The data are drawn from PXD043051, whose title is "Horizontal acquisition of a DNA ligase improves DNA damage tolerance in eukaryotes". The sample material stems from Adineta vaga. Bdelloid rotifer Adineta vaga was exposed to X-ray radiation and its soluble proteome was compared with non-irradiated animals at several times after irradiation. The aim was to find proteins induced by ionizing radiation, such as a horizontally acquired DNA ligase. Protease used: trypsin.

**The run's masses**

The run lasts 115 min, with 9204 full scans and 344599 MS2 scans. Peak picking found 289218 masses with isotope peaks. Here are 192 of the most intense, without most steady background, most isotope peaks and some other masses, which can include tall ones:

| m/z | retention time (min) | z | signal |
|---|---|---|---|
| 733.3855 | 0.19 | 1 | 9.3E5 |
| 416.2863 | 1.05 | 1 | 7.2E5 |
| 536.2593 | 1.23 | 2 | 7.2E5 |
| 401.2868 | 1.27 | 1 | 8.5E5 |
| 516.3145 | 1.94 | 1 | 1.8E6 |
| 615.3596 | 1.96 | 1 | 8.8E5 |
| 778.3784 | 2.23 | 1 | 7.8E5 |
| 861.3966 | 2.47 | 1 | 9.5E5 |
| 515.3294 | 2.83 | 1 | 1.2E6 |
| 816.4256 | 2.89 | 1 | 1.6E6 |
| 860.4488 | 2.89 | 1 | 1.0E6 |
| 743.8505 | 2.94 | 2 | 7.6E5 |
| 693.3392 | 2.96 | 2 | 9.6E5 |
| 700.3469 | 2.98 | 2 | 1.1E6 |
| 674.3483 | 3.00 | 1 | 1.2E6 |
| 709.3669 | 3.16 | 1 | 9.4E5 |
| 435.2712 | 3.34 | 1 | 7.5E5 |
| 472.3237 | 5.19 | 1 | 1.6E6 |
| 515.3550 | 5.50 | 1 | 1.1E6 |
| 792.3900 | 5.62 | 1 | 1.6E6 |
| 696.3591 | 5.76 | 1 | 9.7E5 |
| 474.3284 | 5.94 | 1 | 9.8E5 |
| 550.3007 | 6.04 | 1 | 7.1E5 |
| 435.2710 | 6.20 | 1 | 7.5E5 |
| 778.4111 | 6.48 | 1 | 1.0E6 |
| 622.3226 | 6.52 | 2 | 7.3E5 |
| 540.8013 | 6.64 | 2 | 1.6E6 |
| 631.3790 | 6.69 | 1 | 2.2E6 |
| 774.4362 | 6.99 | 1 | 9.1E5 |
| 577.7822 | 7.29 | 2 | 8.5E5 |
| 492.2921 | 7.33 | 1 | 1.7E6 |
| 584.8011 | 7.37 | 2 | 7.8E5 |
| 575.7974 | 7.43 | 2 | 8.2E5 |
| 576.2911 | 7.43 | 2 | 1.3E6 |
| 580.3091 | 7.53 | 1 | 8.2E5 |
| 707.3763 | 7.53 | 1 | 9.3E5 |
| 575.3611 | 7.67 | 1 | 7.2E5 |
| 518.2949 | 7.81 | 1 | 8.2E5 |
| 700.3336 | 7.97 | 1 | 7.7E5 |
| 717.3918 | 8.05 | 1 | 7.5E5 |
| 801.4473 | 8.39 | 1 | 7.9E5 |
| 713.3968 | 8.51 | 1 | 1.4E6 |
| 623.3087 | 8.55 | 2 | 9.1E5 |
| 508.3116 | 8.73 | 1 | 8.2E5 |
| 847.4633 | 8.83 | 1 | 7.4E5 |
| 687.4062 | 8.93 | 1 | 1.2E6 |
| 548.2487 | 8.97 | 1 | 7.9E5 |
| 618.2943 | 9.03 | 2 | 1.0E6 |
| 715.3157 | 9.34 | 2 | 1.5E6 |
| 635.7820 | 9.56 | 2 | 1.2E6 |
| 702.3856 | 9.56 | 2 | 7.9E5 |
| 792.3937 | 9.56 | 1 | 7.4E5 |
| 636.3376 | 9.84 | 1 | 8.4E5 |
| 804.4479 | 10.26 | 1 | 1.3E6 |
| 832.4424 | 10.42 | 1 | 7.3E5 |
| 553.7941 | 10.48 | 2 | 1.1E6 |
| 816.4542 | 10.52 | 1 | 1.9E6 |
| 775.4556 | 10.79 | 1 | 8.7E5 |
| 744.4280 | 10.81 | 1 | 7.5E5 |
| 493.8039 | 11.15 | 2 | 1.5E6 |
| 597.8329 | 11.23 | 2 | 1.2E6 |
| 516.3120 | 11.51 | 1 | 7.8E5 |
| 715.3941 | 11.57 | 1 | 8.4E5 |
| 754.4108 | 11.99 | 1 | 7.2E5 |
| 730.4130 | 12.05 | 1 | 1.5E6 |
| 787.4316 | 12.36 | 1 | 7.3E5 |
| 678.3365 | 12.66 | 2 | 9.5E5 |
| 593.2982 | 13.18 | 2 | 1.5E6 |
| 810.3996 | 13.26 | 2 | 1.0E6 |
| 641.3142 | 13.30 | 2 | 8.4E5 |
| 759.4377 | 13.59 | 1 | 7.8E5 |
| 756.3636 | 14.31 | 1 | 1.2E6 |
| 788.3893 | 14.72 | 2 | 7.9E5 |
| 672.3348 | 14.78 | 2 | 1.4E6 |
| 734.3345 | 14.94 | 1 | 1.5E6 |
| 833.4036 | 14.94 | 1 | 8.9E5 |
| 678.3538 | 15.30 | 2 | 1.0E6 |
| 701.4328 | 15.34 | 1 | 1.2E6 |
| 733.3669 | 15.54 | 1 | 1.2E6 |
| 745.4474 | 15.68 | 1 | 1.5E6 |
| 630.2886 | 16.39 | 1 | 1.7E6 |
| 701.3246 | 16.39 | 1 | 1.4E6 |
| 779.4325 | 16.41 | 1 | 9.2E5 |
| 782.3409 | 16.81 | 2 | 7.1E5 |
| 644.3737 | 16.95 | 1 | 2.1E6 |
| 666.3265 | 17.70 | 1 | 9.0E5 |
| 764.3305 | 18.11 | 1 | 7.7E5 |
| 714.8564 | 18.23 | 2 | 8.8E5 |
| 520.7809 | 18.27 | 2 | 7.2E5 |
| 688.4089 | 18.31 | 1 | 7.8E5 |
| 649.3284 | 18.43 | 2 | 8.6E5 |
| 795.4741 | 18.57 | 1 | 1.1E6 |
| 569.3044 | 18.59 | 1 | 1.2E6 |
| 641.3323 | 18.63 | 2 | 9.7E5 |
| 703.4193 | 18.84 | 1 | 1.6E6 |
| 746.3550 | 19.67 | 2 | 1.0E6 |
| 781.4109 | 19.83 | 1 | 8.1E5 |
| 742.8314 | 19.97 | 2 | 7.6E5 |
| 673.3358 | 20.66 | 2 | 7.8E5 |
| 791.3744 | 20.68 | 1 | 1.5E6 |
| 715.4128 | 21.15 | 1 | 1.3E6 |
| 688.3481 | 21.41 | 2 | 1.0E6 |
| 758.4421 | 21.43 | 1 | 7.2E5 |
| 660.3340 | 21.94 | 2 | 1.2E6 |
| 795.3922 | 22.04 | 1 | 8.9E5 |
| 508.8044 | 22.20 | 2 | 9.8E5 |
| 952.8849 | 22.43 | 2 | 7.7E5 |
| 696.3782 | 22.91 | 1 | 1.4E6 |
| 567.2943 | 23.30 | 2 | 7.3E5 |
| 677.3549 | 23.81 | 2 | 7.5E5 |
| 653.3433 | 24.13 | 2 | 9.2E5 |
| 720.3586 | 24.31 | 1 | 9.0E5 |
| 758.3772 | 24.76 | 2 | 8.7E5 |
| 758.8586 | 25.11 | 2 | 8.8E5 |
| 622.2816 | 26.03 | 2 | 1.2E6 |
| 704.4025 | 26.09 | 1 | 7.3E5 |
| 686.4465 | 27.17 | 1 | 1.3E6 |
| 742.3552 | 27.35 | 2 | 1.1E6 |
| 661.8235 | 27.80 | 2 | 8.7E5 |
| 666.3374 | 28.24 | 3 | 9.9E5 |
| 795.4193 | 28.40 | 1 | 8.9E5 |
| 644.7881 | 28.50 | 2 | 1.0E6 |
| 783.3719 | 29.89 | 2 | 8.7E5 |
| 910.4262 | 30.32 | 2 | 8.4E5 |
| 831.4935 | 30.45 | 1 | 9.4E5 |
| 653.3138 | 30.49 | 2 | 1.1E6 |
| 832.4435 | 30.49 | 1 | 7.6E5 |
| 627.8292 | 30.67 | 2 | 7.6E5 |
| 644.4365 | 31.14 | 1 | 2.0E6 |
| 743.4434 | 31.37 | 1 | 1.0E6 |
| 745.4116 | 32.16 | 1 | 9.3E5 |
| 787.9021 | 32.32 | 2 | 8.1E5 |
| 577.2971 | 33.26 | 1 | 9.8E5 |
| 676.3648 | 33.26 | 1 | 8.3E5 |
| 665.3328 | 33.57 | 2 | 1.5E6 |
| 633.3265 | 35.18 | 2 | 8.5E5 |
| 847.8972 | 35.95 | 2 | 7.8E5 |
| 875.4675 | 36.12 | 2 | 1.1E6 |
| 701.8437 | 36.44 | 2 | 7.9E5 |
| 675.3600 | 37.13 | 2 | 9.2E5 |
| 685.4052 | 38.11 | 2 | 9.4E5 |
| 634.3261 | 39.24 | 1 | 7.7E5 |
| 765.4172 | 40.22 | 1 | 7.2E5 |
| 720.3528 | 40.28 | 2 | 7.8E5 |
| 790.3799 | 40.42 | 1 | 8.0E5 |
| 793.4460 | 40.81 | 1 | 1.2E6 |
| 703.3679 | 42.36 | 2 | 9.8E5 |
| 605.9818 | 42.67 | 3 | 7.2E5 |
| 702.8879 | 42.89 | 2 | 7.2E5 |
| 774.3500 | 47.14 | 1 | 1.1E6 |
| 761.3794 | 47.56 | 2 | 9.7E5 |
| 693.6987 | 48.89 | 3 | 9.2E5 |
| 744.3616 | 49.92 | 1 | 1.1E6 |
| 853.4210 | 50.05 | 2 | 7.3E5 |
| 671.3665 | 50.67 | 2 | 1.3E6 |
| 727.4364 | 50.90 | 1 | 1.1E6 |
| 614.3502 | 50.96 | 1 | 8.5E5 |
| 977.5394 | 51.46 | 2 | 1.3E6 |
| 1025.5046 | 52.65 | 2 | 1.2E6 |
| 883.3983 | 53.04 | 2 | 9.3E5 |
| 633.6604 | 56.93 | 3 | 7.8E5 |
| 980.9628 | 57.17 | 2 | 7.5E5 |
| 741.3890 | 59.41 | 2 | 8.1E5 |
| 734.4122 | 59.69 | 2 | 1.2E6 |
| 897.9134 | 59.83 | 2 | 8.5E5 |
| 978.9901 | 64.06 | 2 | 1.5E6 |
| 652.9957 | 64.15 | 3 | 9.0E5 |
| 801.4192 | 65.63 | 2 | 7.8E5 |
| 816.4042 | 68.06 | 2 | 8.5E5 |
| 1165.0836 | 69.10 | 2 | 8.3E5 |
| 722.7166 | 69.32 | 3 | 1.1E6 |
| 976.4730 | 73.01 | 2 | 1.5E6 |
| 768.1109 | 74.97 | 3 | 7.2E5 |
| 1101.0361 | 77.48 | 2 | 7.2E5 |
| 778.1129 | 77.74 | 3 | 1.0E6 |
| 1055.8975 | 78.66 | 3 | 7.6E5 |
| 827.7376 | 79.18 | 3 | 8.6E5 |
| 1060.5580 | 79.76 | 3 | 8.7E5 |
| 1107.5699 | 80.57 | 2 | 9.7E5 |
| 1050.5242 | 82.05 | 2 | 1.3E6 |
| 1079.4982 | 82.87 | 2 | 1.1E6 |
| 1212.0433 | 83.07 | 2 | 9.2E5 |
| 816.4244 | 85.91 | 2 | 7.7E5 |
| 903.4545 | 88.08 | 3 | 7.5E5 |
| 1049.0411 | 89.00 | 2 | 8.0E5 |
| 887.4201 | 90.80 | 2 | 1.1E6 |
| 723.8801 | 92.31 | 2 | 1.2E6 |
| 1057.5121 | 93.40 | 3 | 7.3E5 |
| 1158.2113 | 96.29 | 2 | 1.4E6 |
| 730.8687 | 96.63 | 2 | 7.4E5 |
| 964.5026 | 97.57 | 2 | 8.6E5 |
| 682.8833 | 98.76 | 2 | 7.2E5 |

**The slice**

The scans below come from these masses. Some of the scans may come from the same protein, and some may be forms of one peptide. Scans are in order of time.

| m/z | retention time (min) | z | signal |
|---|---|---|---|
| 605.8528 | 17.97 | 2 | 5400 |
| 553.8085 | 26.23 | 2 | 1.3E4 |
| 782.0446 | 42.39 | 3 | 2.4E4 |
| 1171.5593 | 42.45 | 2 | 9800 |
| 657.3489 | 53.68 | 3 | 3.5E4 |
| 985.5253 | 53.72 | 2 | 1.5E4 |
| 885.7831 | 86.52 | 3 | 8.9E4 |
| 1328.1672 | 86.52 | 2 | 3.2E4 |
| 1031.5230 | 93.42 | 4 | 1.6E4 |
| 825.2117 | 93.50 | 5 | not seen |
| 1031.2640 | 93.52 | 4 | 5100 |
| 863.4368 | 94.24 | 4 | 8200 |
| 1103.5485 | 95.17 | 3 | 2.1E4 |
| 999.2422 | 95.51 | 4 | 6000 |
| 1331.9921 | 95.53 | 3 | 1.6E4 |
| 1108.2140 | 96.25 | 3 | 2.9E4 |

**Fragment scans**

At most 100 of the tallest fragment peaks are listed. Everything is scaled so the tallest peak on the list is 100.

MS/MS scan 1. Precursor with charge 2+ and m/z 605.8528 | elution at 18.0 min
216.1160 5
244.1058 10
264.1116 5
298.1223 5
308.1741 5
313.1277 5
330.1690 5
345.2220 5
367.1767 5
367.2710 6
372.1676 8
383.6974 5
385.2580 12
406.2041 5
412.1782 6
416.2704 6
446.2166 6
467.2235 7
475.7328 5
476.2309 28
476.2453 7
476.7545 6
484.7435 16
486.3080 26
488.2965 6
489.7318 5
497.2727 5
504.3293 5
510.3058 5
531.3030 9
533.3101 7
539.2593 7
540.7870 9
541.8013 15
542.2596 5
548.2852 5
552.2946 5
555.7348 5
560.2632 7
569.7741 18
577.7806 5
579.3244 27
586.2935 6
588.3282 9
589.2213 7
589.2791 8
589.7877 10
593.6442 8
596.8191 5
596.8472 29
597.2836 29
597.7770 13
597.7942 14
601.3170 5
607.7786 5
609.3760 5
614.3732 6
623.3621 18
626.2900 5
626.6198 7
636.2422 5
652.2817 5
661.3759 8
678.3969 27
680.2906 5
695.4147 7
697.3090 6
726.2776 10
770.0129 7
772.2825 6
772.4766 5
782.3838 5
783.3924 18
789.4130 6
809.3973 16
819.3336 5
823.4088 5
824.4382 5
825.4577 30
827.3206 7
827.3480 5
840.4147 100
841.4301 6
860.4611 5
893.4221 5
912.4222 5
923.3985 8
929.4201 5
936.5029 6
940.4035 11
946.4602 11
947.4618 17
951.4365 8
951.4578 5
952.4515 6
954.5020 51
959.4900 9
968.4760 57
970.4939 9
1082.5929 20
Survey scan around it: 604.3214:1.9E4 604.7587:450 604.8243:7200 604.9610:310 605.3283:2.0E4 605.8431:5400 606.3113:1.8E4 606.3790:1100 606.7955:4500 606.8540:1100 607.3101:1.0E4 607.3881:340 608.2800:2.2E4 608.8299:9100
Assignments: none
Peptide: none found

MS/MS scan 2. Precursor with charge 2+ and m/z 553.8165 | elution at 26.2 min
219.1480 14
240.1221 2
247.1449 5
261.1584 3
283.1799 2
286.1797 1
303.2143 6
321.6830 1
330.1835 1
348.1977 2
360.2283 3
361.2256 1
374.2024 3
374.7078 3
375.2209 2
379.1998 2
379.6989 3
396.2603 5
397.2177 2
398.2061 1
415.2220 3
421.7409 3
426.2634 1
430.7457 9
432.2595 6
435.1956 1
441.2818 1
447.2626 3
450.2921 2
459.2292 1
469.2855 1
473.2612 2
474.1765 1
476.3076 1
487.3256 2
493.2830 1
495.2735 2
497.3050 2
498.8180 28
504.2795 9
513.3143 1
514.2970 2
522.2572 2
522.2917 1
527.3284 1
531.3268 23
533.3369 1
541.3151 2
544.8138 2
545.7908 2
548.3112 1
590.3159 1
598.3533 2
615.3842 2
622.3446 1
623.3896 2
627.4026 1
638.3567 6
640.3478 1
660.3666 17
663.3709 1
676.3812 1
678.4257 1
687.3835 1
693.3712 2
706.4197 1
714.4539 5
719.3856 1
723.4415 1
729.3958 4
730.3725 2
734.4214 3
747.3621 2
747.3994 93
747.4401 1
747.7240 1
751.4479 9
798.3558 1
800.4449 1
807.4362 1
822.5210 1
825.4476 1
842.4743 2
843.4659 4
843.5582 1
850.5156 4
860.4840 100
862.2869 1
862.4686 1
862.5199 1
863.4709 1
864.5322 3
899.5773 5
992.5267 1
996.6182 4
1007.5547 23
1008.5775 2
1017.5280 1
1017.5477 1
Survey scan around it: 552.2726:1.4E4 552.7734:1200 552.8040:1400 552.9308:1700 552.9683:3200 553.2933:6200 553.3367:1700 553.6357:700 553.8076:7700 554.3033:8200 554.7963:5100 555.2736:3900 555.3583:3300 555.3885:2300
Assignments: 303.21 is y2 +KR; 432.26 is y3 +E; 531.33 is y4 +V; 660.37 is y5 +E; 747.40 is y6 +S; 374.20 is y6²⁺; 860.48 is y7 +L; 430.75 is y7²⁺; 1007.55 is y8 +F; 504.28 is y8²⁺; 247.14 is b2 +VF; 360.23 is b3 +L; 447.26 is b4 +S; 513.31 is y4-H2O; 514.30 is y4-NH3; 321.68 is y5-H2O²⁺; 729.40 is y6-H2O; 730.37 is y6-NH3; 842.47 is y7-H2O; 843.47 is y7-NH3; 421.74 is y7-H2O²⁺; 495.27 is y8-H2O²⁺; 219.15 is a2; 544.81 is p-H2O²⁺; 261.16 is int. FL
Peptide: VFLSEVEKR
Estimated confidence: firm
Could also be: none in contention
From: a variant or close relative of Peptidase M24 domain-containing protein (XAT740_LOCUS58698, A0A816G6S3, Adineta ricciae)

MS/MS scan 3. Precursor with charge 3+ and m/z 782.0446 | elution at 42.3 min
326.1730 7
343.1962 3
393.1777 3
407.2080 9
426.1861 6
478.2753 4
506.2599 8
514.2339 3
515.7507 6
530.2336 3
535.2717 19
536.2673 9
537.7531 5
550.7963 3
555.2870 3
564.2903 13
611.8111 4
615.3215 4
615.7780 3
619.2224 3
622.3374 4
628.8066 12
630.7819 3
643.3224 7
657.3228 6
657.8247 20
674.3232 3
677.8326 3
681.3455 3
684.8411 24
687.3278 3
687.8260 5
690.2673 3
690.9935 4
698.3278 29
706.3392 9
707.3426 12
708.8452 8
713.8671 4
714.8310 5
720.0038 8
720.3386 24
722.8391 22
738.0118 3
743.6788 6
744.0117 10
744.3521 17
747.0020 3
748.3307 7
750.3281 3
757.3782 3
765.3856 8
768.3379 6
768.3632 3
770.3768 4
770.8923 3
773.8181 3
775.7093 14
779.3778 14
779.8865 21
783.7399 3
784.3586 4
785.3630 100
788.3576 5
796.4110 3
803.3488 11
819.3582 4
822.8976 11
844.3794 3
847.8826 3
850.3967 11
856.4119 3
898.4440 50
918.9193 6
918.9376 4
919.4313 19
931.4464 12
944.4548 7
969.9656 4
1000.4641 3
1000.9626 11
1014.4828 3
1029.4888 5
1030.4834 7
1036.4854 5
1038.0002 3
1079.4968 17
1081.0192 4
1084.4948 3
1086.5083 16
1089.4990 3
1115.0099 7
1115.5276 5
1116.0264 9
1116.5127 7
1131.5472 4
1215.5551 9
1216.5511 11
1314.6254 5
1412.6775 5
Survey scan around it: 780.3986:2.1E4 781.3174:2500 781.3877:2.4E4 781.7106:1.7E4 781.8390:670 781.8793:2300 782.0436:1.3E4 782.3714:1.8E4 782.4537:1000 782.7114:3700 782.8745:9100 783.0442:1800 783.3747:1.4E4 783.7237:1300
Assignments: 707.34 is y12²⁺; 1116.03 is y19²⁺; 343.20 is b4; 506.26 is b5 +Y; 643.32 is b6 +H; 803.35 is b7 +C[Carbamidomethyl]; 931.45 is b8 +K; 564.29 is b10²⁺ +PV; 628.81 is b11²⁺ +E; 657.32 is b12²⁺ +G; 722.84 is b13²⁺ +M; 779.38 is b14²⁺ +I; 822.90 is b15²⁺ +S; 698.33 is y12-H2O²⁺; 393.18 is b7-H2O²⁺; 555.29 is b10-H2O²⁺; 770.38 is b14-H2O²⁺; 615.32 is a6; 326.17 is int. PVE; 514.23 is int. PVEGM; 779.89 is b14²⁺ isotope
Peptide: IASAYHC[Carbamidomethyl]KPVEGMISYQM[Oxidation]SR
Estimated confidence: fair
Could also be: none in contention
From: a variant or close relative of Peptidase M24 domain-containing protein (XAT740_LOCUS58698, A0A816G6S3, Adineta ricciae), if the peptide is right

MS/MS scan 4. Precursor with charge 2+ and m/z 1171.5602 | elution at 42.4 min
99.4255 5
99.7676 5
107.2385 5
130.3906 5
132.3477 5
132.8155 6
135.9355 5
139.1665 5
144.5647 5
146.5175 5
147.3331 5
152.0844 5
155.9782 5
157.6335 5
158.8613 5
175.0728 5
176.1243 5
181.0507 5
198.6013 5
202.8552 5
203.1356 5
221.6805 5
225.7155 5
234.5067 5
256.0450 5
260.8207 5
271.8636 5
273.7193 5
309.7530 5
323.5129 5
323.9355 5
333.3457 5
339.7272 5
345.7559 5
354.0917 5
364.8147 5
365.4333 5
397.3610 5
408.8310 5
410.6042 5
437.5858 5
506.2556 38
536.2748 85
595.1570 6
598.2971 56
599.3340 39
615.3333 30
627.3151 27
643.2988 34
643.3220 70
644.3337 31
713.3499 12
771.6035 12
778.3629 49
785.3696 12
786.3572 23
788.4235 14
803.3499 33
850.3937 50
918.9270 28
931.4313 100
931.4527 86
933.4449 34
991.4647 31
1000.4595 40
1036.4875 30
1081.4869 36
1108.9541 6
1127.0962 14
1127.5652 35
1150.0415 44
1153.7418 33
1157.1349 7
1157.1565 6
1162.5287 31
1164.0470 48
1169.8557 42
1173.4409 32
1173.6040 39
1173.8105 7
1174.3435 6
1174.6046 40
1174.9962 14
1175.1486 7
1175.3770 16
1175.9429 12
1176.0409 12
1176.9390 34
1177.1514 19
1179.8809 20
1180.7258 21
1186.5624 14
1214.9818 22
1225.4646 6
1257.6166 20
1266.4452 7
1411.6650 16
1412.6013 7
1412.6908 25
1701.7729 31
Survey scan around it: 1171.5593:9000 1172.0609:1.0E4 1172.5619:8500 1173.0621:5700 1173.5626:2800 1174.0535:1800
Assignments: 1411.67 is y12; 850.39 is y14²⁺ +C[Carbamidomethyl]K; 918.93 is y15²⁺ +H; 1000.46 is y16²⁺ +Y; 506.26 is b5; 643.32 is b6 +H; 803.35 is b7 +C[Carbamidomethyl]; 931.45 is b8 +K; 1127.57 is b10 +PV; 991.46 is y16-H2O²⁺
Peptide: IASAYHC[Carbamidomethyl]KPVE[Methyl]GMISYQMSR
Estimated confidence: speculative
Could also be: IASAYHC[Carbamidomethyl]KPVEGMISYQMSR[Methyl] - speculative
The doubt is over which residue is modified.
From: a variant or close relative of Peptidase M24 domain-containing protein (XAT740_LOCUS58698, A0A816G6S3, Adineta ricciae), if the peptide is right

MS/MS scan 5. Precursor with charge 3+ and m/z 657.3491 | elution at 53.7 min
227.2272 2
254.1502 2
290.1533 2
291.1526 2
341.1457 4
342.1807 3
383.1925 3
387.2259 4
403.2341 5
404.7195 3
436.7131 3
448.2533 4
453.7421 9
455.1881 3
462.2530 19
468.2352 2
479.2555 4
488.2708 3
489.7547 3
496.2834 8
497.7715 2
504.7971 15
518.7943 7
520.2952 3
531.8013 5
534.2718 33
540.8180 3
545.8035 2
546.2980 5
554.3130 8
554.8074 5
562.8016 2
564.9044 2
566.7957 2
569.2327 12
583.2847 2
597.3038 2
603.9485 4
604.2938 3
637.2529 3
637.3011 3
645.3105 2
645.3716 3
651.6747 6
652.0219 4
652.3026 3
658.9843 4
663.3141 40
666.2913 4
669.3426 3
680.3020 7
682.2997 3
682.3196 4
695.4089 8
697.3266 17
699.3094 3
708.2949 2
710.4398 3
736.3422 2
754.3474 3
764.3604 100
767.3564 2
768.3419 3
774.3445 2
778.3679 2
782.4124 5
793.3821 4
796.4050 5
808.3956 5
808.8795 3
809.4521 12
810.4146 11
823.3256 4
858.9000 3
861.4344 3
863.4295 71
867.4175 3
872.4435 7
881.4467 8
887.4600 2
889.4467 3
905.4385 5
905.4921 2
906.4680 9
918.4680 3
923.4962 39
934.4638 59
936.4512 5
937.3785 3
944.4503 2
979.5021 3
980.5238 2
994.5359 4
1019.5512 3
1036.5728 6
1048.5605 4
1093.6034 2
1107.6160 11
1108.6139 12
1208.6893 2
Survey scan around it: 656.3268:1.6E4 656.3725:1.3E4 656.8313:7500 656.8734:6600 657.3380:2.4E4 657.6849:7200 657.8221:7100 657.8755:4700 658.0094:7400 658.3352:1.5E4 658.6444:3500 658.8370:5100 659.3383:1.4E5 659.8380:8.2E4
Assignments: 403.23 is y3 +IDR; 534.27 is y4 +M; 663.31 is y5 +E; 764.36 is y6 +T; 863.43 is y7 +V; 934.46 is y8 +A; 872.44 is y15²⁺; 695.41 is b6; 809.45 is b7 +N; 923.50 is b8 +N; 462.25 is b8²⁺; 1036.57 is b9 +I; 518.79 is b9²⁺; 1107.62 is b10 +A; 554.31 is b10²⁺; 905.49 is b8-H2O; 906.47 is b8-NH3; 453.74 is b8-NH3²⁺; 1019.55 is b9-NH3; 545.80 is b10-NH3²⁺; 645.37 is b12-H2O²⁺; 651.67 is p-NH3³⁺; 342.18 is int. NNI; 1108.61 is b10 isotope
Peptide: LIK[Carbamidomethyl]PGENNIAVTEMIDR
Estimated confidence: tentative
Could also be: LIKPGE[Carbamidomethyl]NNIAVTEMIDR - speculative
The doubt is over which residue is modified.
From: a variant or close relative of Peptidase M24 domain-containing protein (XAT740_LOCUS58698, A0A816G6S3, Adineta ricciae), if the peptide is right

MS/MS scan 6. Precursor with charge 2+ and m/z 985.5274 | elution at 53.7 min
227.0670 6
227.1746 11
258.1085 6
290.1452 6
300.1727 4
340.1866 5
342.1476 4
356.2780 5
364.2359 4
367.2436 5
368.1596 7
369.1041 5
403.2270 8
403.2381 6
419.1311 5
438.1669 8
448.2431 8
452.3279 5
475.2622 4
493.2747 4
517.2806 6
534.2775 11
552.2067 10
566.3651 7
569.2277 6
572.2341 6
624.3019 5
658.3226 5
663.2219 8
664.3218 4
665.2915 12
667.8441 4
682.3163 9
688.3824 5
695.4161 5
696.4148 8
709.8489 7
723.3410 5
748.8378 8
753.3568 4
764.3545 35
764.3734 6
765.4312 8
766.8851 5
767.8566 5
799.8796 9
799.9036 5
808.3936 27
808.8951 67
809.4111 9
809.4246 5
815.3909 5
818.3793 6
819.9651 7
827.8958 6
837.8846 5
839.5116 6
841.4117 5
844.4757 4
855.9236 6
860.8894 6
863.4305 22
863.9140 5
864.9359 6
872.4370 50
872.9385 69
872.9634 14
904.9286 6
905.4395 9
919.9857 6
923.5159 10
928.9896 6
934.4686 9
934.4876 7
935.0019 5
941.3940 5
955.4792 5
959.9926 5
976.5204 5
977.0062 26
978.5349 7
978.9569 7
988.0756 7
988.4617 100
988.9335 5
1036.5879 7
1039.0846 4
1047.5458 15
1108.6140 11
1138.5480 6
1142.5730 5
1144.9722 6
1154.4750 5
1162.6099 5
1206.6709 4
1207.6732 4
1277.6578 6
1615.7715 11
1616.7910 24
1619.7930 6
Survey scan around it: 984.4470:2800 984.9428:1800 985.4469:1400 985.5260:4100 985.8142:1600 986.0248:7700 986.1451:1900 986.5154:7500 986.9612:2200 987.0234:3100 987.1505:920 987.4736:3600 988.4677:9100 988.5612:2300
Assignments: 290.15 is y2 +DR; 403.23 is y3 +I; 534.28 is y4 +M; 764.35 is y6 +TE; 863.43 is y7 +V; 934.47 is y8 +A; 1047.55 is y9 +I; 1615.77 is y14; 808.39 is y14²⁺; 872.44 is y15²⁺ +K; 928.99 is y16²⁺ +I; 227.17 is b2 +LI; 452.33 is b4 +KP; 695.42 is b6 +GE[Carbamidomethyl]; 1036.59 is b9 +NNI; 1206.67 is b11 +AV; 799.88 is y14-NH3²⁺; 863.91 is y15-NH3²⁺; 919.99 is y16-H2O²⁺; 976.52 is p-H2O²⁺; 977.01 is p-NH3²⁺; 569.23 is int. PGE[Carbamidomethyl]NN; 682.32 is int. PGE[Carbamidomethyl]NNI; 872.94 is y15²⁺ isotope; 1207.67 is b11 isotope
Peptide: LIKPGE[Carbamidomethyl]NNIAVTEMIDR
Estimated confidence: tentative
Could also be: LIK[Carbamidomethyl]PGENNIAVTEMIDR - speculative
The doubt is over which residue is modified.
From: a variant or close relative of Peptidase M24 domain-containing protein (XAT740_LOCUS58698, A0A816G6S3, Adineta ricciae), if the peptide is right

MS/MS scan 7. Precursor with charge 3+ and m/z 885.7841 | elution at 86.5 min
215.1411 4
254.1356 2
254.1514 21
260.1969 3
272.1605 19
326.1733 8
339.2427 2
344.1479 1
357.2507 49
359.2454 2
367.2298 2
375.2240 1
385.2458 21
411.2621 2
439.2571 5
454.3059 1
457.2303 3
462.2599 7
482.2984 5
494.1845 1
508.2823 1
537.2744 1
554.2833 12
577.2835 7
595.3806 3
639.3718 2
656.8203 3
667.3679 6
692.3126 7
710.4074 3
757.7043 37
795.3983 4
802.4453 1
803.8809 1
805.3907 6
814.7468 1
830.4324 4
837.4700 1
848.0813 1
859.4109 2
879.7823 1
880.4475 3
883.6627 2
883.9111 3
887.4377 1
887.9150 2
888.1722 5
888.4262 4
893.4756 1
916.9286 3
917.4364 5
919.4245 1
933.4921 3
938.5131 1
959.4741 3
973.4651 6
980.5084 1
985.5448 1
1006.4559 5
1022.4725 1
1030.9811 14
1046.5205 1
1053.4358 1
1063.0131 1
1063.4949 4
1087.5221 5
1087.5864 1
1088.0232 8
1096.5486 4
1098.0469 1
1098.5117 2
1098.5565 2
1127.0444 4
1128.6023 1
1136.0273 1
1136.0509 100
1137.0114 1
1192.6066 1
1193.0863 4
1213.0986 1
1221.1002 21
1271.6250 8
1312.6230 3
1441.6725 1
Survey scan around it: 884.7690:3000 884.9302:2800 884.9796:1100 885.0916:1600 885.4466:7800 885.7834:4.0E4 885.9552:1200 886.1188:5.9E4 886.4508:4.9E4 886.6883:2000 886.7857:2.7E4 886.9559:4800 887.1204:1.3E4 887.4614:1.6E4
Assignments: none
Peptide: not identified

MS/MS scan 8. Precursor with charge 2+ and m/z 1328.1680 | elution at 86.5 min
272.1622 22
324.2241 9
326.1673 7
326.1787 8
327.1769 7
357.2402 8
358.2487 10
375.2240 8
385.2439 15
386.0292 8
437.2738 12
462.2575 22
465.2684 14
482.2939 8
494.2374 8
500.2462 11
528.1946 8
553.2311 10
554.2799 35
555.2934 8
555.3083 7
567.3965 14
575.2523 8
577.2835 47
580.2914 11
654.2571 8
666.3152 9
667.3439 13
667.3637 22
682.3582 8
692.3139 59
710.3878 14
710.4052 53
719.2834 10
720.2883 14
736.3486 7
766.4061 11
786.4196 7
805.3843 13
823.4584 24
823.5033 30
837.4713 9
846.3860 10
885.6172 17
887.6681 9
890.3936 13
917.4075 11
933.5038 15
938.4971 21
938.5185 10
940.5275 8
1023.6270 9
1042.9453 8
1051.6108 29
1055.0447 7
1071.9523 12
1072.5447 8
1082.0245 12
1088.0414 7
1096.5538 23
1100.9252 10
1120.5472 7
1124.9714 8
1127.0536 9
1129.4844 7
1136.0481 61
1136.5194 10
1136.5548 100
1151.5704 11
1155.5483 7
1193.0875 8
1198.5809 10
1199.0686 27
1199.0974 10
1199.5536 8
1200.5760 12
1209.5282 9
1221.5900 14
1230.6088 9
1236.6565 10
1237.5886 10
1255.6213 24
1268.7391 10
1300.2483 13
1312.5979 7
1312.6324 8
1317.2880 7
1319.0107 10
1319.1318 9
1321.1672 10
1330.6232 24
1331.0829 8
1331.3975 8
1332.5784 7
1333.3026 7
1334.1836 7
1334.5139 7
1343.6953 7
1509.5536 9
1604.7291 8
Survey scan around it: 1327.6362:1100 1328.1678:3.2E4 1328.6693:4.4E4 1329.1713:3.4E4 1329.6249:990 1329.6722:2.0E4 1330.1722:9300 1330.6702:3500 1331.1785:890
Assignments: none
Peptide: none found

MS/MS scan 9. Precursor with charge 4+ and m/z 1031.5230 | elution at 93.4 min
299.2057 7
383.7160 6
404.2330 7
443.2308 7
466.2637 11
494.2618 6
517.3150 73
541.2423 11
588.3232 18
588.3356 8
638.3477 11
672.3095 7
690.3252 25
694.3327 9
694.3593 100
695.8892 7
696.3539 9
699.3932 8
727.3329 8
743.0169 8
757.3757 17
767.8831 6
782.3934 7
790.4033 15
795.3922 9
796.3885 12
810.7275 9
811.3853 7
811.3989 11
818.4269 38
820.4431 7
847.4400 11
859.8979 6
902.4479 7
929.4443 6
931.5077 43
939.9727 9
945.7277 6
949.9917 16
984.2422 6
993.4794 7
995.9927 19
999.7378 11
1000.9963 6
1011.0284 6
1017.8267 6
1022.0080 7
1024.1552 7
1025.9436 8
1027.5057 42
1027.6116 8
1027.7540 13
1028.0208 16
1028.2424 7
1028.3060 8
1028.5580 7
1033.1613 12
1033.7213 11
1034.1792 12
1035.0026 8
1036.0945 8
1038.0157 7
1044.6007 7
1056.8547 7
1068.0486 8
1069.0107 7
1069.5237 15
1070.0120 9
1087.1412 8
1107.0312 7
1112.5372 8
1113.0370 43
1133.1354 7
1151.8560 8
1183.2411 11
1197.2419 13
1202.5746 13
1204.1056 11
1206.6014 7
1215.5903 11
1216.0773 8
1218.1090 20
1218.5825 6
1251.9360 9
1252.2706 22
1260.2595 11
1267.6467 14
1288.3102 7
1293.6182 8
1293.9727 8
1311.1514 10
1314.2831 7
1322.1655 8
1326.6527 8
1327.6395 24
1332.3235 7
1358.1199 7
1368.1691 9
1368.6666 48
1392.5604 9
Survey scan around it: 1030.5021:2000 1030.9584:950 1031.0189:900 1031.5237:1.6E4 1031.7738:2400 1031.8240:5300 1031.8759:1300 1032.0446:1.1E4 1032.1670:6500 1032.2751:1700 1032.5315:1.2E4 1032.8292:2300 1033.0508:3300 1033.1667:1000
Assignments: 690.33 is y6; 818.43 is y7 +K; 931.51 is y8 +L; 466.26 is y8²⁺; 1044.60 is y9 +I; 588.32 is y10²⁺ +M; 694.36 is y12²⁺ +PD; 795.39 is y14²⁺ +SD; 949.99 is y17²⁺ +PLV; 757.38 is y20³⁺ +HFS; 1215.59 is y21²⁺ +C[Carbamidomethyl]; 810.73 is y21³⁺; 1251.94 is y32³⁺; 1332.32 is y35³⁺ +GIA; 299.21 is b3 +KGI; 517.32 is b5 +AF; 847.44 is b15²⁺; 995.99 is b17²⁺ +C[Carbamidomethyl]H; 1069.52 is b18²⁺ +F; 1113.04 is b19²⁺ +S; 1218.11 is b21²⁺ +PL; 1267.65 is b22²⁺ +V; 1311.15 is b23²⁺ +S; 1368.67 is b24²⁺ +D; 1260.26 is b33³⁺; 672.31 is y6-H2O; 1206.60 is y21-H2O²⁺; 782.39 is b14-NH3²⁺; 1252.27 is y32³⁺ isotope
Peptide: KGIAFPTC[Carbamidomethyl]LSINN[Deamidated]YIC[Carbamidomethyl]HFSPLVSDPDMILKDDDVVK
Estimated confidence: tentative
Could also be: KGIAFPTC[Carbamidomethyl]LSIN[Deamidated]NYIC[Carbamidomethyl]HFSPLVSDPDMILKDDDVVK - speculative
The doubt is over which residue is modified.
From: a variant or close relative of Peptidase M24 domain-containing protein (XAT740_LOCUS58698, A0A816G6S3, Adineta ricciae), if the peptide is right

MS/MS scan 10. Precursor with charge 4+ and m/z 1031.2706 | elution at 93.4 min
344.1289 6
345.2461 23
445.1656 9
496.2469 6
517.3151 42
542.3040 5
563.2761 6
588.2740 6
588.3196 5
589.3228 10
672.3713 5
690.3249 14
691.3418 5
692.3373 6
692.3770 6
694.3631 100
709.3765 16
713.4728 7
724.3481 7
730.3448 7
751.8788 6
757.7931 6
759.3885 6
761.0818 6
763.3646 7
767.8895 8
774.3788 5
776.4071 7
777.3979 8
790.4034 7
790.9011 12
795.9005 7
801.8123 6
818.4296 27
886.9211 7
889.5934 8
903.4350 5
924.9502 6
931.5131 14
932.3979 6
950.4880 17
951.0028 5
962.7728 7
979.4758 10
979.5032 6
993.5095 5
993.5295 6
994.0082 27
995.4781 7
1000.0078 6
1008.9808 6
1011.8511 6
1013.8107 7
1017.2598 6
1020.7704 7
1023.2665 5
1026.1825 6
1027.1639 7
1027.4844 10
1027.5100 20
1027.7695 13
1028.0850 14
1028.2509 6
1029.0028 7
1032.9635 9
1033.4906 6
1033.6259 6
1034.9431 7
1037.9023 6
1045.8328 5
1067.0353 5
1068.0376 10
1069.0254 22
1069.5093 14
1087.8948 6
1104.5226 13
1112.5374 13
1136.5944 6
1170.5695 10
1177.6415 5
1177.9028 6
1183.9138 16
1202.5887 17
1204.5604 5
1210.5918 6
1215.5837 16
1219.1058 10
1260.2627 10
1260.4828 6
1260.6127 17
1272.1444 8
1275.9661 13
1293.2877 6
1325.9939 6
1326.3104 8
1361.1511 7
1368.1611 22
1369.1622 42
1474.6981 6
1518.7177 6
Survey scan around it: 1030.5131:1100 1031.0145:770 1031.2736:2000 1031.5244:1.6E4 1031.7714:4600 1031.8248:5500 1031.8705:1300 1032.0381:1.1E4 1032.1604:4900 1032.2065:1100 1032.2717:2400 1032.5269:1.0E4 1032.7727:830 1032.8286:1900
Assignments: 345.25 is y3 +VVK; 690.32 is y6 +DDD; 818.43 is y7 +K; 931.51 is y8 +L; 588.32 is y10²⁺ +MI; 694.36 is y12²⁺ +PD; 751.88 is y13²⁺ +D; 993.51 is y18²⁺; 1067.04 is y19²⁺ +F; 1215.58 is y21²⁺ +C[Carbamidomethyl]H; 1272.14 is y22²⁺ +I; 1202.59 is y31³⁺; 517.32 is b5; 790.40 is b14²⁺; 995.48 is b17²⁺ +IC[Carbamidomethyl]H; 1069.03 is b18²⁺ +F; 1112.54 is b19²⁺ +S; 774.38 is b20³⁺ +P; 1368.16 is b24²⁺; 1325.99 is b35³⁺; 344.13 is int. PDM; 445.17 is int. C[Carbamidomethyl]HF; 790.90 is b14²⁺ isotope
Peptide: KGIAFPTC[Carbamidomethyl]LSINNYIC[Carbamidomethyl]HFSPLVSDPDMILKDDDVVK
Estimated confidence: good
Could also be: none in contention
From: a variant or close relative of Peptidase M24 domain-containing protein (XAT740_LOCUS58698, A0A816G6S3, Adineta ricciae)

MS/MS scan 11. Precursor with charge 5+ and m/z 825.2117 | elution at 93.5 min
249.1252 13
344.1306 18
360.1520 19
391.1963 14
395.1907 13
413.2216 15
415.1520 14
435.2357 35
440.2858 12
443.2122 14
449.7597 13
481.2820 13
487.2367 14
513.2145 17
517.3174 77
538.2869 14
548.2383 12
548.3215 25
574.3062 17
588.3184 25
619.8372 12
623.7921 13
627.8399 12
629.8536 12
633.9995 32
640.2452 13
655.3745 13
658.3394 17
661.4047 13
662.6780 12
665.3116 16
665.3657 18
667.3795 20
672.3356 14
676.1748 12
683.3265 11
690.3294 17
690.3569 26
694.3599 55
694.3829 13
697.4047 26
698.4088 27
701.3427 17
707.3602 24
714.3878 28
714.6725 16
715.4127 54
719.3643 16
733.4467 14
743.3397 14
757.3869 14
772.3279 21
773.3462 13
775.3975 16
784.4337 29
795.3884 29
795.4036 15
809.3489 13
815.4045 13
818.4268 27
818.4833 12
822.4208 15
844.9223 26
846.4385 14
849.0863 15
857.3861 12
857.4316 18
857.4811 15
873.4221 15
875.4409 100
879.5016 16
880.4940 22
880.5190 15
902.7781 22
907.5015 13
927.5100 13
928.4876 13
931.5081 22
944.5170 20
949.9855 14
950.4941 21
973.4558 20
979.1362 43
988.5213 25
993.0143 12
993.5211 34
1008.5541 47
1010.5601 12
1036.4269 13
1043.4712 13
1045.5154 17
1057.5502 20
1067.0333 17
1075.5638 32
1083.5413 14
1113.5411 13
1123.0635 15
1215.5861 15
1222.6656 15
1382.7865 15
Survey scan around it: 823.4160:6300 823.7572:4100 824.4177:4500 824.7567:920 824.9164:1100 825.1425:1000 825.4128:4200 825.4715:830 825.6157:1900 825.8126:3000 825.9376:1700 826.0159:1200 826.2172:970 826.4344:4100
The same neutral mass as scan 10, at another charge and at about the same time. Recurring here: that scan's y6, y7, y8, y10²⁺, y12²⁺, y18²⁺, y19²⁺ and y21²⁺.
Assignments: 690.33 is y6; 818.43 is y7 +K; 931.51 is y8 +L; 588.32 is y10²⁺ +MI; 694.36 is y12²⁺ +PD; 795.39 is y14²⁺ +SD; 844.92 is y15²⁺ +V; 949.99 is y17²⁺ +PL; 993.52 is y18²⁺ +S; 662.68 is y18³⁺; 1067.03 is y19²⁺ +F; 757.39 is y20³⁺ +H; 1215.59 is y21²⁺ +C[Carbamidomethyl]; 902.78 is y23³⁺ +YI; 1045.52 is y27³⁺; 517.32 is b5; 715.41 is b7 +PT; 875.44 is b8 +C[Carbamidomethyl]; 988.52 is b9 +L; 1075.56 is b10 +S; 538.29 is b10²⁺; 697.40 is b7-H2O; 857.43 is b8-H2O; 1057.55 is b10-H2O; 391.20 is int. NYI; 672.34 is int. PTC[Carbamidomethyl]LSI; 950.49 is y17²⁺ isotope
Peptide: KGIAFPTC[Carbamidomethyl]LSINNYIC[Carbamidomethyl]HFSPLVSDPDMILKDDDVVK
Estimated confidence: firm
Could also be: none in contention
From: a variant or close relative of Peptidase M24 domain-containing protein (XAT740_LOCUS58698, A0A816G6S3, Adineta ricciae)

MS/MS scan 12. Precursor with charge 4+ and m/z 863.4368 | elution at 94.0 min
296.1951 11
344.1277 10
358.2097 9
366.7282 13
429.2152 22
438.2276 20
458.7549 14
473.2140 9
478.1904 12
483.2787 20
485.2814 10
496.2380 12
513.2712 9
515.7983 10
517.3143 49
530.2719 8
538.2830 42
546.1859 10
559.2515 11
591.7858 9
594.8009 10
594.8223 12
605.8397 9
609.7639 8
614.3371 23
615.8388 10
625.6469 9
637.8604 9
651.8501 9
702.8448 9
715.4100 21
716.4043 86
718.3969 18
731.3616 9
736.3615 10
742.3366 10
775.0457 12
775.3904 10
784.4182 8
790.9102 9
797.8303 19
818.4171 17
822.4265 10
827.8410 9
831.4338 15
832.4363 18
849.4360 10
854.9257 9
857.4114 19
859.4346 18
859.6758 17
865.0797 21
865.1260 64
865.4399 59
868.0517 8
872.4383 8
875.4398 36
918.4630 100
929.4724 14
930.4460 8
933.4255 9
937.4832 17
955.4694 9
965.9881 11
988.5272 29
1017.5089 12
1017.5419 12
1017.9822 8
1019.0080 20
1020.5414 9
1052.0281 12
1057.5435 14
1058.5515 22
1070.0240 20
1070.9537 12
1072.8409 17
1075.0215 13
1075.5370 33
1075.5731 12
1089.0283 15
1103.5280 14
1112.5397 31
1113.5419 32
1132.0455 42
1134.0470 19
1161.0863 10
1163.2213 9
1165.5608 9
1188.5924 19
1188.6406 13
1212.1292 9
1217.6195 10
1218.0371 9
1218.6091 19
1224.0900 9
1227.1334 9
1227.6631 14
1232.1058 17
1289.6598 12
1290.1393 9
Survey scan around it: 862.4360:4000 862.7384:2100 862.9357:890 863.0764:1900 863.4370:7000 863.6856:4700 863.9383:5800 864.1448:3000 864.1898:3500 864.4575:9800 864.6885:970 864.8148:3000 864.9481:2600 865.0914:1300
Relative to scan 11, the neutral mass is about 671.30 Da lighter. The peaks in common include that scan's b5, b7, b8, b9, b10 and b10²⁺. Shifted by that mass, divided by the ion's charge: that scan's y17²⁺ to 614.34 (y11²⁺ here).
Assignments: 716.40 is y6; 831.43 is y7 +D; 918.46 is y8 +S; 1017.54 is y9 +V; 1227.66 is y11 +PL; 614.34 is y11²⁺; 1075.02 is y18²⁺; 1132.05 is y19²⁺ +N; 1188.59 is y20²⁺ +I; 1232.11 is y21²⁺ +S; 859.43 is y22³⁺ +L; 517.31 is b5; 715.41 is b7 +PT; 358.21 is b7²⁺; 875.44 is b8 +C[Carbamidomethyl]; 438.23 is b8²⁺; 988.53 is b9 +L; 1075.57 is b10 +S; 538.28 is b10²⁺; 1188.64 is b11 +I; 594.82 is b11²⁺; 651.85 is b12²⁺ +N; 1112.54 is b19²⁺; 1161.09 is b20²⁺ +P; 1217.62 is b21²⁺ +L; 790.91 is y14-H2O²⁺; 429.22 is b8-H2O²⁺; 1057.54 is b10-H2O; 1058.55 is b10-NH3; 1103.53 is b19-H2O²⁺; 344.13 is int. PDM; 559.25 is int. PTC[Carbamidomethyl]LS
Peptide: KGIAFPTC[Carbamidomethyl]LSINNYIC[Carbamidomethyl]HFSPLVSDPDMILK
Estimated confidence: good
Could also be: none in contention
From: a variant or close relative of Peptidase M24 domain-containing protein (XAT740_LOCUS58698, A0A816G6S3, Adineta ricciae)

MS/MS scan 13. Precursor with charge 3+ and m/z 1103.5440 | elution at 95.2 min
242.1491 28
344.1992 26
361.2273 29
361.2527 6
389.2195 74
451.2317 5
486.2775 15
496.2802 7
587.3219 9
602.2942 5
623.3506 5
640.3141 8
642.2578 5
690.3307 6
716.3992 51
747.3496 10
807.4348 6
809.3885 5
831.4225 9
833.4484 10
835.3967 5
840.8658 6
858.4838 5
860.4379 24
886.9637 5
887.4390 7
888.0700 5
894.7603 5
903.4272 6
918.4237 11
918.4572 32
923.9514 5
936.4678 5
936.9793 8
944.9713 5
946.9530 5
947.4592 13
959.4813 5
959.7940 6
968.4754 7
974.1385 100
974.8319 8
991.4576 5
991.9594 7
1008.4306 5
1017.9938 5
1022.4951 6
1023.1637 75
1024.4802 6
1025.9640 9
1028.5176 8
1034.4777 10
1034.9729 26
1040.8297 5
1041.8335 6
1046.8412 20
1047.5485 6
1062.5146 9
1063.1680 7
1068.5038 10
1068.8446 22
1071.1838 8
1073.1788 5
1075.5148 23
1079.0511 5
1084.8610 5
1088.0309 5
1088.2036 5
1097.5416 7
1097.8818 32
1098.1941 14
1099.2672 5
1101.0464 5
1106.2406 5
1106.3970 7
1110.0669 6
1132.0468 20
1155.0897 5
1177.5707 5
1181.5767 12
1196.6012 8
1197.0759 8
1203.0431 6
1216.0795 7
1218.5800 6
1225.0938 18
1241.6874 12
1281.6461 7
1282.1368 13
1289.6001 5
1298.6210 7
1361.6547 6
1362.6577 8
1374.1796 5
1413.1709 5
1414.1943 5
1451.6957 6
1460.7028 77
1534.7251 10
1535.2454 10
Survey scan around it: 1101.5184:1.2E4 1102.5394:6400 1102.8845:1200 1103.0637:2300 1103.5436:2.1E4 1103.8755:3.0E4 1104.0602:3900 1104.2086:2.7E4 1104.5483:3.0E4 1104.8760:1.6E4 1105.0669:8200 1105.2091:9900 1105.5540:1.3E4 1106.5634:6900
Assignments: 716.40 is y6; 831.42 is y7 +D; 918.46 is y8 +S; 1241.69 is y11 +PLI; 936.47 is y16²⁺; 1017.99 is y17²⁺ +Y; 1132.05 is y19²⁺ +NN; 1181.58 is y20²⁺ +V; 1225.09 is y21²⁺ +S; 1281.65 is y22²⁺ +L; 1361.65 is y23²⁺ +C[Carbamidomethyl]; 1460.70 is y25²⁺ +PT; 1023.16 is y26³⁺ +F; 1046.84 is y27³⁺ +A; 242.15 is b3 +GIA; 389.22 is b4 +F; 486.28 is b5 +P; 587.32 is b6 +T; 747.35 is b7 +C[Carbamidomethyl]; 860.44 is b8 +L; 947.46 is b9 +S; 1034.48 is b18²⁺; 1216.08 is y21-H2O²⁺; 1451.70 is y25-H2O²⁺; 1028.52 is b10-H2O; 1025.96 is b18-NH3²⁺; 1097.54 is p-H2O³⁺; 1097.88 is p-NH3³⁺; 1282.14 is y22²⁺ isotope
Peptide: GIAFPTC[Carbamidomethyl]LSVNNYVC[Carbamidomethyl]HFSPLISDPDMILK
Estimated confidence: good
Could also be: GIAFPTC[Carbamidomethyl]LSVNNYIC[Carbamidomethyl]HFSPLVSDPDMILK - speculative
Different peptides fit this precursor.
From: a variant or close relative of Peptidase M24 domain-containing protein (XAT740_LOCUS58698, A0A816G6S3, Adineta ricciae)

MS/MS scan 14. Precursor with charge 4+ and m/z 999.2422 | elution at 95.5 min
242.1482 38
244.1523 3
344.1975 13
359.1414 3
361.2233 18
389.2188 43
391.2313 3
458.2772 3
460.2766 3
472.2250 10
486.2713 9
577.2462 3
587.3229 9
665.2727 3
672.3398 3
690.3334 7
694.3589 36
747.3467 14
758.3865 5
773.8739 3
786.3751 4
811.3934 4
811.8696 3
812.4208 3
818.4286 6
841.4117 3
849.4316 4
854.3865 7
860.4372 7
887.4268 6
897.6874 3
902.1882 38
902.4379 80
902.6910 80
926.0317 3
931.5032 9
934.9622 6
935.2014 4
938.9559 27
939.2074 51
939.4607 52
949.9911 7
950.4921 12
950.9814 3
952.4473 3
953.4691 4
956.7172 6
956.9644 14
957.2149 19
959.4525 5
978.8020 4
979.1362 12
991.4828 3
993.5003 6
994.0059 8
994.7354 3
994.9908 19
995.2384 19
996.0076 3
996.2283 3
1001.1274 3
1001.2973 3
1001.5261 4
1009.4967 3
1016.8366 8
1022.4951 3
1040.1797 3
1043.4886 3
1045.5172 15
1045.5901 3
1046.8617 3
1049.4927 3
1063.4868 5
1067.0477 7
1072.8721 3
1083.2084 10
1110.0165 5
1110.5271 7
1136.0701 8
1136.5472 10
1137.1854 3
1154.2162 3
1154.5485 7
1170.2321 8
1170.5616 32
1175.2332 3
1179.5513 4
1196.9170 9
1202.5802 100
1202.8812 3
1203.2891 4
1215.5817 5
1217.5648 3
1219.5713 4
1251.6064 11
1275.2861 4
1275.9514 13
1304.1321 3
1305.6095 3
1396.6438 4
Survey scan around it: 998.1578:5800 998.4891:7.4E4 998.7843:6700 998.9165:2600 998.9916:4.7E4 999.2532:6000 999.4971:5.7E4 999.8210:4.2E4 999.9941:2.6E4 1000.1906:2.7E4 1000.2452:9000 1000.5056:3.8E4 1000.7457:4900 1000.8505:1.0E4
Against scan 11, the neutral mass is about 128.08 Da lighter. Recurring here: that scan's y7, y8, y12²⁺, y17²⁺, y18²⁺, y19²⁺, y21²⁺ and y27³⁺. Shifted by that mass: scan 11's b7 to 587.32 (b6 here), b8 to 747.35 (b7 here), b9 to 860.44 (b8 here).
Assignments: 460.28 is y4; 690.33 is y6 +DD; 818.43 is y7 +K; 931.50 is y8 +L; 694.36 is y12²⁺; 949.99 is y17²⁺; 993.50 is y18²⁺ +S; 1067.05 is y19²⁺ +F; 1215.58 is y21²⁺ +C[Carbamidomethyl]H; 978.80 is y25³⁺; 1045.52 is y27³⁺ +SI; 1083.21 is y28³⁺ +L; 1136.55 is y29³⁺ +C[Carbamidomethyl]; 1170.23 is y30³⁺ +T; 1202.58 is y31³⁺ +P; 1251.61 is y32³⁺ +F; 938.96 is y32⁴⁺; 1275.29 is y33³⁺ +A; 956.72 is y33⁴⁺; 242.15 is b3 +GIA; 389.22 is b4 +F; 486.27 is b5 +P; 587.32 is b6 +T; 747.35 is b7 +C[Carbamidomethyl]; 860.44 is b8 +L; 1304.13 is b23²⁺; 786.38 is y14-H2O²⁺; 361.22 is a4; 458.28 is a5; 994.74 is p-H2O⁴⁺; 994.99 is p-NH3⁴⁺; 359.14 is int. PTC[Carbamidomethyl]; 472.23 is int. PTC[Carbamidomethyl]L; 672.34 is int. PTC[Carbamidomethyl]LSI; 939.21 is y32⁴⁺ isotope; 939.46 is y32⁴⁺ 2nd isotope; 950.49 is y17²⁺ isotope; 956.96 is y33⁴⁺ isotope; 957.21 is y33⁴⁺ 2nd isotope; 979.14 is y25³⁺ isotope; 994.01 is y18²⁺ isotope; 995.24 is p-NH3⁴⁺ isotope
Peptide: GIAFPTC[Carbamidomethyl]LSINNYIC[Carbamidomethyl]HFSPLVSDPDMILKDDDVVK
Estimated confidence: firm
Could also be: none in contention
From: a variant or close relative of Peptidase M24 domain-containing protein (XAT740_LOCUS58698, A0A816G6S3, Adineta ricciae)

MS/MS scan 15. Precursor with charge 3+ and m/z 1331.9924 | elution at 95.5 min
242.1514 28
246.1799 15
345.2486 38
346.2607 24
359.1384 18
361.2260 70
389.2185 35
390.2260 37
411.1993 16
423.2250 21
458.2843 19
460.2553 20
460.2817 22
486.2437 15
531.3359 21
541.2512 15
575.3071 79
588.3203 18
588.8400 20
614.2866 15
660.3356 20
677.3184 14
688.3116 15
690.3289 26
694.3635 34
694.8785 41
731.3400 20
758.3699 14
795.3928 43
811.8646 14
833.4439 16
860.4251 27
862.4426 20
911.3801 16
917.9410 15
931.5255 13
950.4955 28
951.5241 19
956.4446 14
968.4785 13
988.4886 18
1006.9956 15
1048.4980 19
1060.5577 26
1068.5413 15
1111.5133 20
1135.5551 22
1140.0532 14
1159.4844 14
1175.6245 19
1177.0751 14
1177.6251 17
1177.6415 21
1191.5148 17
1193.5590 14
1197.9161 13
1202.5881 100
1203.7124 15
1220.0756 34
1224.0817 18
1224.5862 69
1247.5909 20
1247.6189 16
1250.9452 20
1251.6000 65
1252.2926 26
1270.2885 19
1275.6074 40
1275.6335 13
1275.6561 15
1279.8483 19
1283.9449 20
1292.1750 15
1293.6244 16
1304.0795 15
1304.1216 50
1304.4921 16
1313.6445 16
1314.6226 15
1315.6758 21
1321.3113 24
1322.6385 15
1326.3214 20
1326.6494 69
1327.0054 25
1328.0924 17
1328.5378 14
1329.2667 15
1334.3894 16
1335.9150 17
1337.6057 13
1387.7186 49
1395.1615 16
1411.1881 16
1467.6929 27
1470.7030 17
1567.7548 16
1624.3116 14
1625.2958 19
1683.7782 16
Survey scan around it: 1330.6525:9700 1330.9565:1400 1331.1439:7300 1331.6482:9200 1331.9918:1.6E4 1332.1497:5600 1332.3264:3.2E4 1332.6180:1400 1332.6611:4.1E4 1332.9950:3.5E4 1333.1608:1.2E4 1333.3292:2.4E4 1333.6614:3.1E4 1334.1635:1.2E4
The same neutral mass as scan 14, at another charge and at about the same time. Shared peaks include scan 14's b3, b4, b8, b23²⁺, y4, y6, y12²⁺ and y32³⁺.
Assignments: 246.18 is y2 +VK; 345.25 is y3 +V; 460.28 is y4 +D; 575.31 is y5 +D; 690.33 is y6 +D; 931.53 is y8 +LK; 1175.62 is y10 +MI; 588.32 is y10²⁺; 1387.72 is y12 +PD; 694.36 is y12²⁺; 795.39 is y14²⁺ +SD; 1135.56 is y20²⁺; 1467.69 is y25²⁺; 1567.75 is y27²⁺ +SI; 1624.31 is y28²⁺ +L; 1251.60 is y32³⁺; 242.15 is b3 +GIA; 389.22 is b4 +F; 860.43 is b8; 1060.56 is b10 +SI; 1048.50 is b18²⁺; 1304.12 is b23²⁺; 361.23 is a4; 1326.32 is p-NH3³⁺; 359.14 is int. PTC[Carbamidomethyl]; 1326.65 is p-NH3³⁺ isotope
Peptide: GIAFPTC[Carbamidomethyl]LSINNYIC[Carbamidomethyl]HFSPLVSDPDMILKDDDVVK
Estimated confidence: good
Could also be: none in contention
From: a variant or close relative of Peptidase M24 domain-containing protein (XAT740_LOCUS58698, A0A816G6S3, Adineta ricciae)

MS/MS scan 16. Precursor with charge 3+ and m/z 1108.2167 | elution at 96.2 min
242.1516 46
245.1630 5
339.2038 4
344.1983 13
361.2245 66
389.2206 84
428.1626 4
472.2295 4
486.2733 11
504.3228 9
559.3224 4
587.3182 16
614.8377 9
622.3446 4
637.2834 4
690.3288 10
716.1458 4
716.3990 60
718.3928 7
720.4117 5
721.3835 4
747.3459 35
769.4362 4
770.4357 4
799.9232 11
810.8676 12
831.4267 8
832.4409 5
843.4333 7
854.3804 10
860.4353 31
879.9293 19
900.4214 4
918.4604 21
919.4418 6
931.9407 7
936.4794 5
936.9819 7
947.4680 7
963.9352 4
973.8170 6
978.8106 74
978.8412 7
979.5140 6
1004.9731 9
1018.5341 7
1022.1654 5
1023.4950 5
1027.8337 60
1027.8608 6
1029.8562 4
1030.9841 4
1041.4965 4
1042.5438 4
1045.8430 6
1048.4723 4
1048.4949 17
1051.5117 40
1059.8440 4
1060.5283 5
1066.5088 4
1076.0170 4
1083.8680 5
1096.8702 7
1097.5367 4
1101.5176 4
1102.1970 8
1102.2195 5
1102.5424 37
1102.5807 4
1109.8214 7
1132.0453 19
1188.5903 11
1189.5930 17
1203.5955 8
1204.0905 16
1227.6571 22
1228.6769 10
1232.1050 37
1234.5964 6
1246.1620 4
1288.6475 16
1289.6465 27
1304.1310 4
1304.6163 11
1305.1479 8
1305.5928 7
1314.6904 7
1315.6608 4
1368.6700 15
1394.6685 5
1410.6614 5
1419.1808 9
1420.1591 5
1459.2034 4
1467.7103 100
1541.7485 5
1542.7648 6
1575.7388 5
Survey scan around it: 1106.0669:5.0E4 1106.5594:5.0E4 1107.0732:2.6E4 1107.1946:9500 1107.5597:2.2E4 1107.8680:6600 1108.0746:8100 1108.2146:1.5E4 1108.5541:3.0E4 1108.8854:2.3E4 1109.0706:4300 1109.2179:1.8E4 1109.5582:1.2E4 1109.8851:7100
Against scan 12, this peptide measures about 128.09 Da lighter. Shared peaks include scan 12's y6, y7, y8, y11, y19²⁺, y20²⁺ and y21²⁺. Moved by the same mass: scan 12's b5 to 389.22 (b4 here), b7 to 587.32 (b6 here), b8 to 747.35 (b7 here), b9 to 860.44 (b8 here), b10 to 947.47 (b9 here).
Assignments: 504.32 is y4; 716.40 is y6 +PD; 831.43 is y7 +D; 918.46 is y8 +S; 1227.66 is y11 +PLV; 1314.69 is y12 +S; 799.92 is y14²⁺ +HF; 879.93 is y15²⁺ +C[Carbamidomethyl]; 936.48 is y16²⁺ +I; 1132.05 is y19²⁺ +NNY; 1188.59 is y20²⁺ +I; 1232.11 is y21²⁺ +S; 1368.67 is y23²⁺ +C[Carbamidomethyl]L; 1419.18 is y24²⁺ +T; 1467.71 is y25²⁺ +P; 1027.83 is y26³⁺ +F; 1051.51 is y27³⁺ +A; 242.15 is b3 +GIA; 389.22 is b4 +F; 486.27 is b5 +P; 587.32 is b6 +T; 747.35 is b7 +C[Carbamidomethyl]; 860.44 is b8 +L; 947.47 is b9 +S; 1288.65 is b12 +INN; 1004.97 is b17²⁺; 1048.49 is b18²⁺ +S; 1304.13 is b23²⁺; 1066.51 is y18-NH3²⁺; 1410.66 is y24-NH3²⁺; 1459.20 is y25-NH3²⁺; 1042.54 is b10-H2O; 361.22 is a4; 559.32 is a6; 832.44 is a8; 1102.22 is p-H2O³⁺; 1102.54 is p-NH3³⁺; 936.98 is y16²⁺ isotope
Peptide: GIAFPTC[Carbamidomethyl]LSINNYIC[Carbamidomethyl]HFSPLVSDPDMILK
Estimated confidence: firm
Could also be: none in contention
From: a variant or close relative of Peptidase M24 domain-containing protein (XAT740_LOCUS58698, A0A816G6S3, Adineta ricciae)

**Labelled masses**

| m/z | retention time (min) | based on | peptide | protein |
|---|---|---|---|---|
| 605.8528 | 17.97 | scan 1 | unknown | - |
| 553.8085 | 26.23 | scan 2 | VFLSEVEKR | a variant or close relative of Peptidase M24 domain-containing protein (A0A816G6S3) |
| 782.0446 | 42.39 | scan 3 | IASAYHC[Carbamidomethyl]KPVEGMISYQM[Oxidation]SR (uncertain) | a variant or close relative of Peptidase M24 domain-containing protein (A0A816G6S3), if the peptide is right |
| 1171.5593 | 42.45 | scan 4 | IASAYHC[Carbamidomethyl]KPVE[Methyl]GMISYQMSR (only a guess) | a variant or close relative of Peptidase M24 domain-containing protein (A0A816G6S3), if the peptide is right |
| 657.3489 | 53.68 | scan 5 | LIK[Carbamidomethyl]PGENNIAVTEMIDR (only a guess) | a variant or close relative of Peptidase M24 domain-containing protein (A0A816G6S3), if the peptide is right |
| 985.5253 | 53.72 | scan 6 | LIKPGE[Carbamidomethyl]NNIAVTEMIDR (uncertain) | a variant or close relative of Peptidase M24 domain-containing protein (A0A816G6S3), if the peptide is right |
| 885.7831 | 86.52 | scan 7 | unknown | - |
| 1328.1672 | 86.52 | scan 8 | unknown | - |
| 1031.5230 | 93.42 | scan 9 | KGIAFPTC[Carbamidomethyl]LSINN[Deamidated]YIC[Carbamidomethyl]HFSPLVSDPDMILKDDDVVK (only a guess) | a variant or close relative of Peptidase M24 domain-containing protein (A0A816G6S3), if the peptide is right |
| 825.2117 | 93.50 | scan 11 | KGIAFPTC[Carbamidomethyl]LSINNYIC[Carbamidomethyl]HFSPLVSDPDMILKDDDVVK | a variant or close relative of Peptidase M24 domain-containing protein (A0A816G6S3) |
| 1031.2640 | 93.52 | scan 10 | KGIAFPTC[Carbamidomethyl]LSINNYIC[Carbamidomethyl]HFSPLVSDPDMILKDDDVVK | a variant or close relative of Peptidase M24 domain-containing protein (A0A816G6S3) |
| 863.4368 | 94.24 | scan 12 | KGIAFPTC[Carbamidomethyl]LSINNYIC[Carbamidomethyl]HFSPLVSDPDMILK | a variant or close relative of Peptidase M24 domain-containing protein (A0A816G6S3) |
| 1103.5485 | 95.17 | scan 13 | GIAFPTC[Carbamidomethyl]LSVNNYVC[Carbamidomethyl]HFSPLISDPDMILK | a variant or close relative of Peptidase M24 domain-containing protein (A0A816G6S3) |
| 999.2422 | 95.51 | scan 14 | GIAFPTC[Carbamidomethyl]LSINNYIC[Carbamidomethyl]HFSPLVSDPDMILKDDDVVK | a variant or close relative of Peptidase M24 domain-containing protein (A0A816G6S3) |
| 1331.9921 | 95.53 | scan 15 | GIAFPTC[Carbamidomethyl]LSINNYIC[Carbamidomethyl]HFSPLVSDPDMILKDDDVVK | a variant or close relative of Peptidase M24 domain-containing protein (A0A816G6S3) |
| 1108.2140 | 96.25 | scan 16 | GIAFPTC[Carbamidomethyl]LSINNYIC[Carbamidomethyl]HFSPLVSDPDMILK | a variant or close relative of Peptidase M24 domain-containing protein (A0A816G6S3) |

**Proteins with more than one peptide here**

- Scans 2, 10, 11, 12, 13, 14, 15 and 16: 6 peptides of Peptidase M24 domain-containing protein (XAT740_LOCUS58698, A0A816G6S3, Adineta ricciae) or of its close relatives. Scans 3, 4, 5, 6 and 9 may belong here too.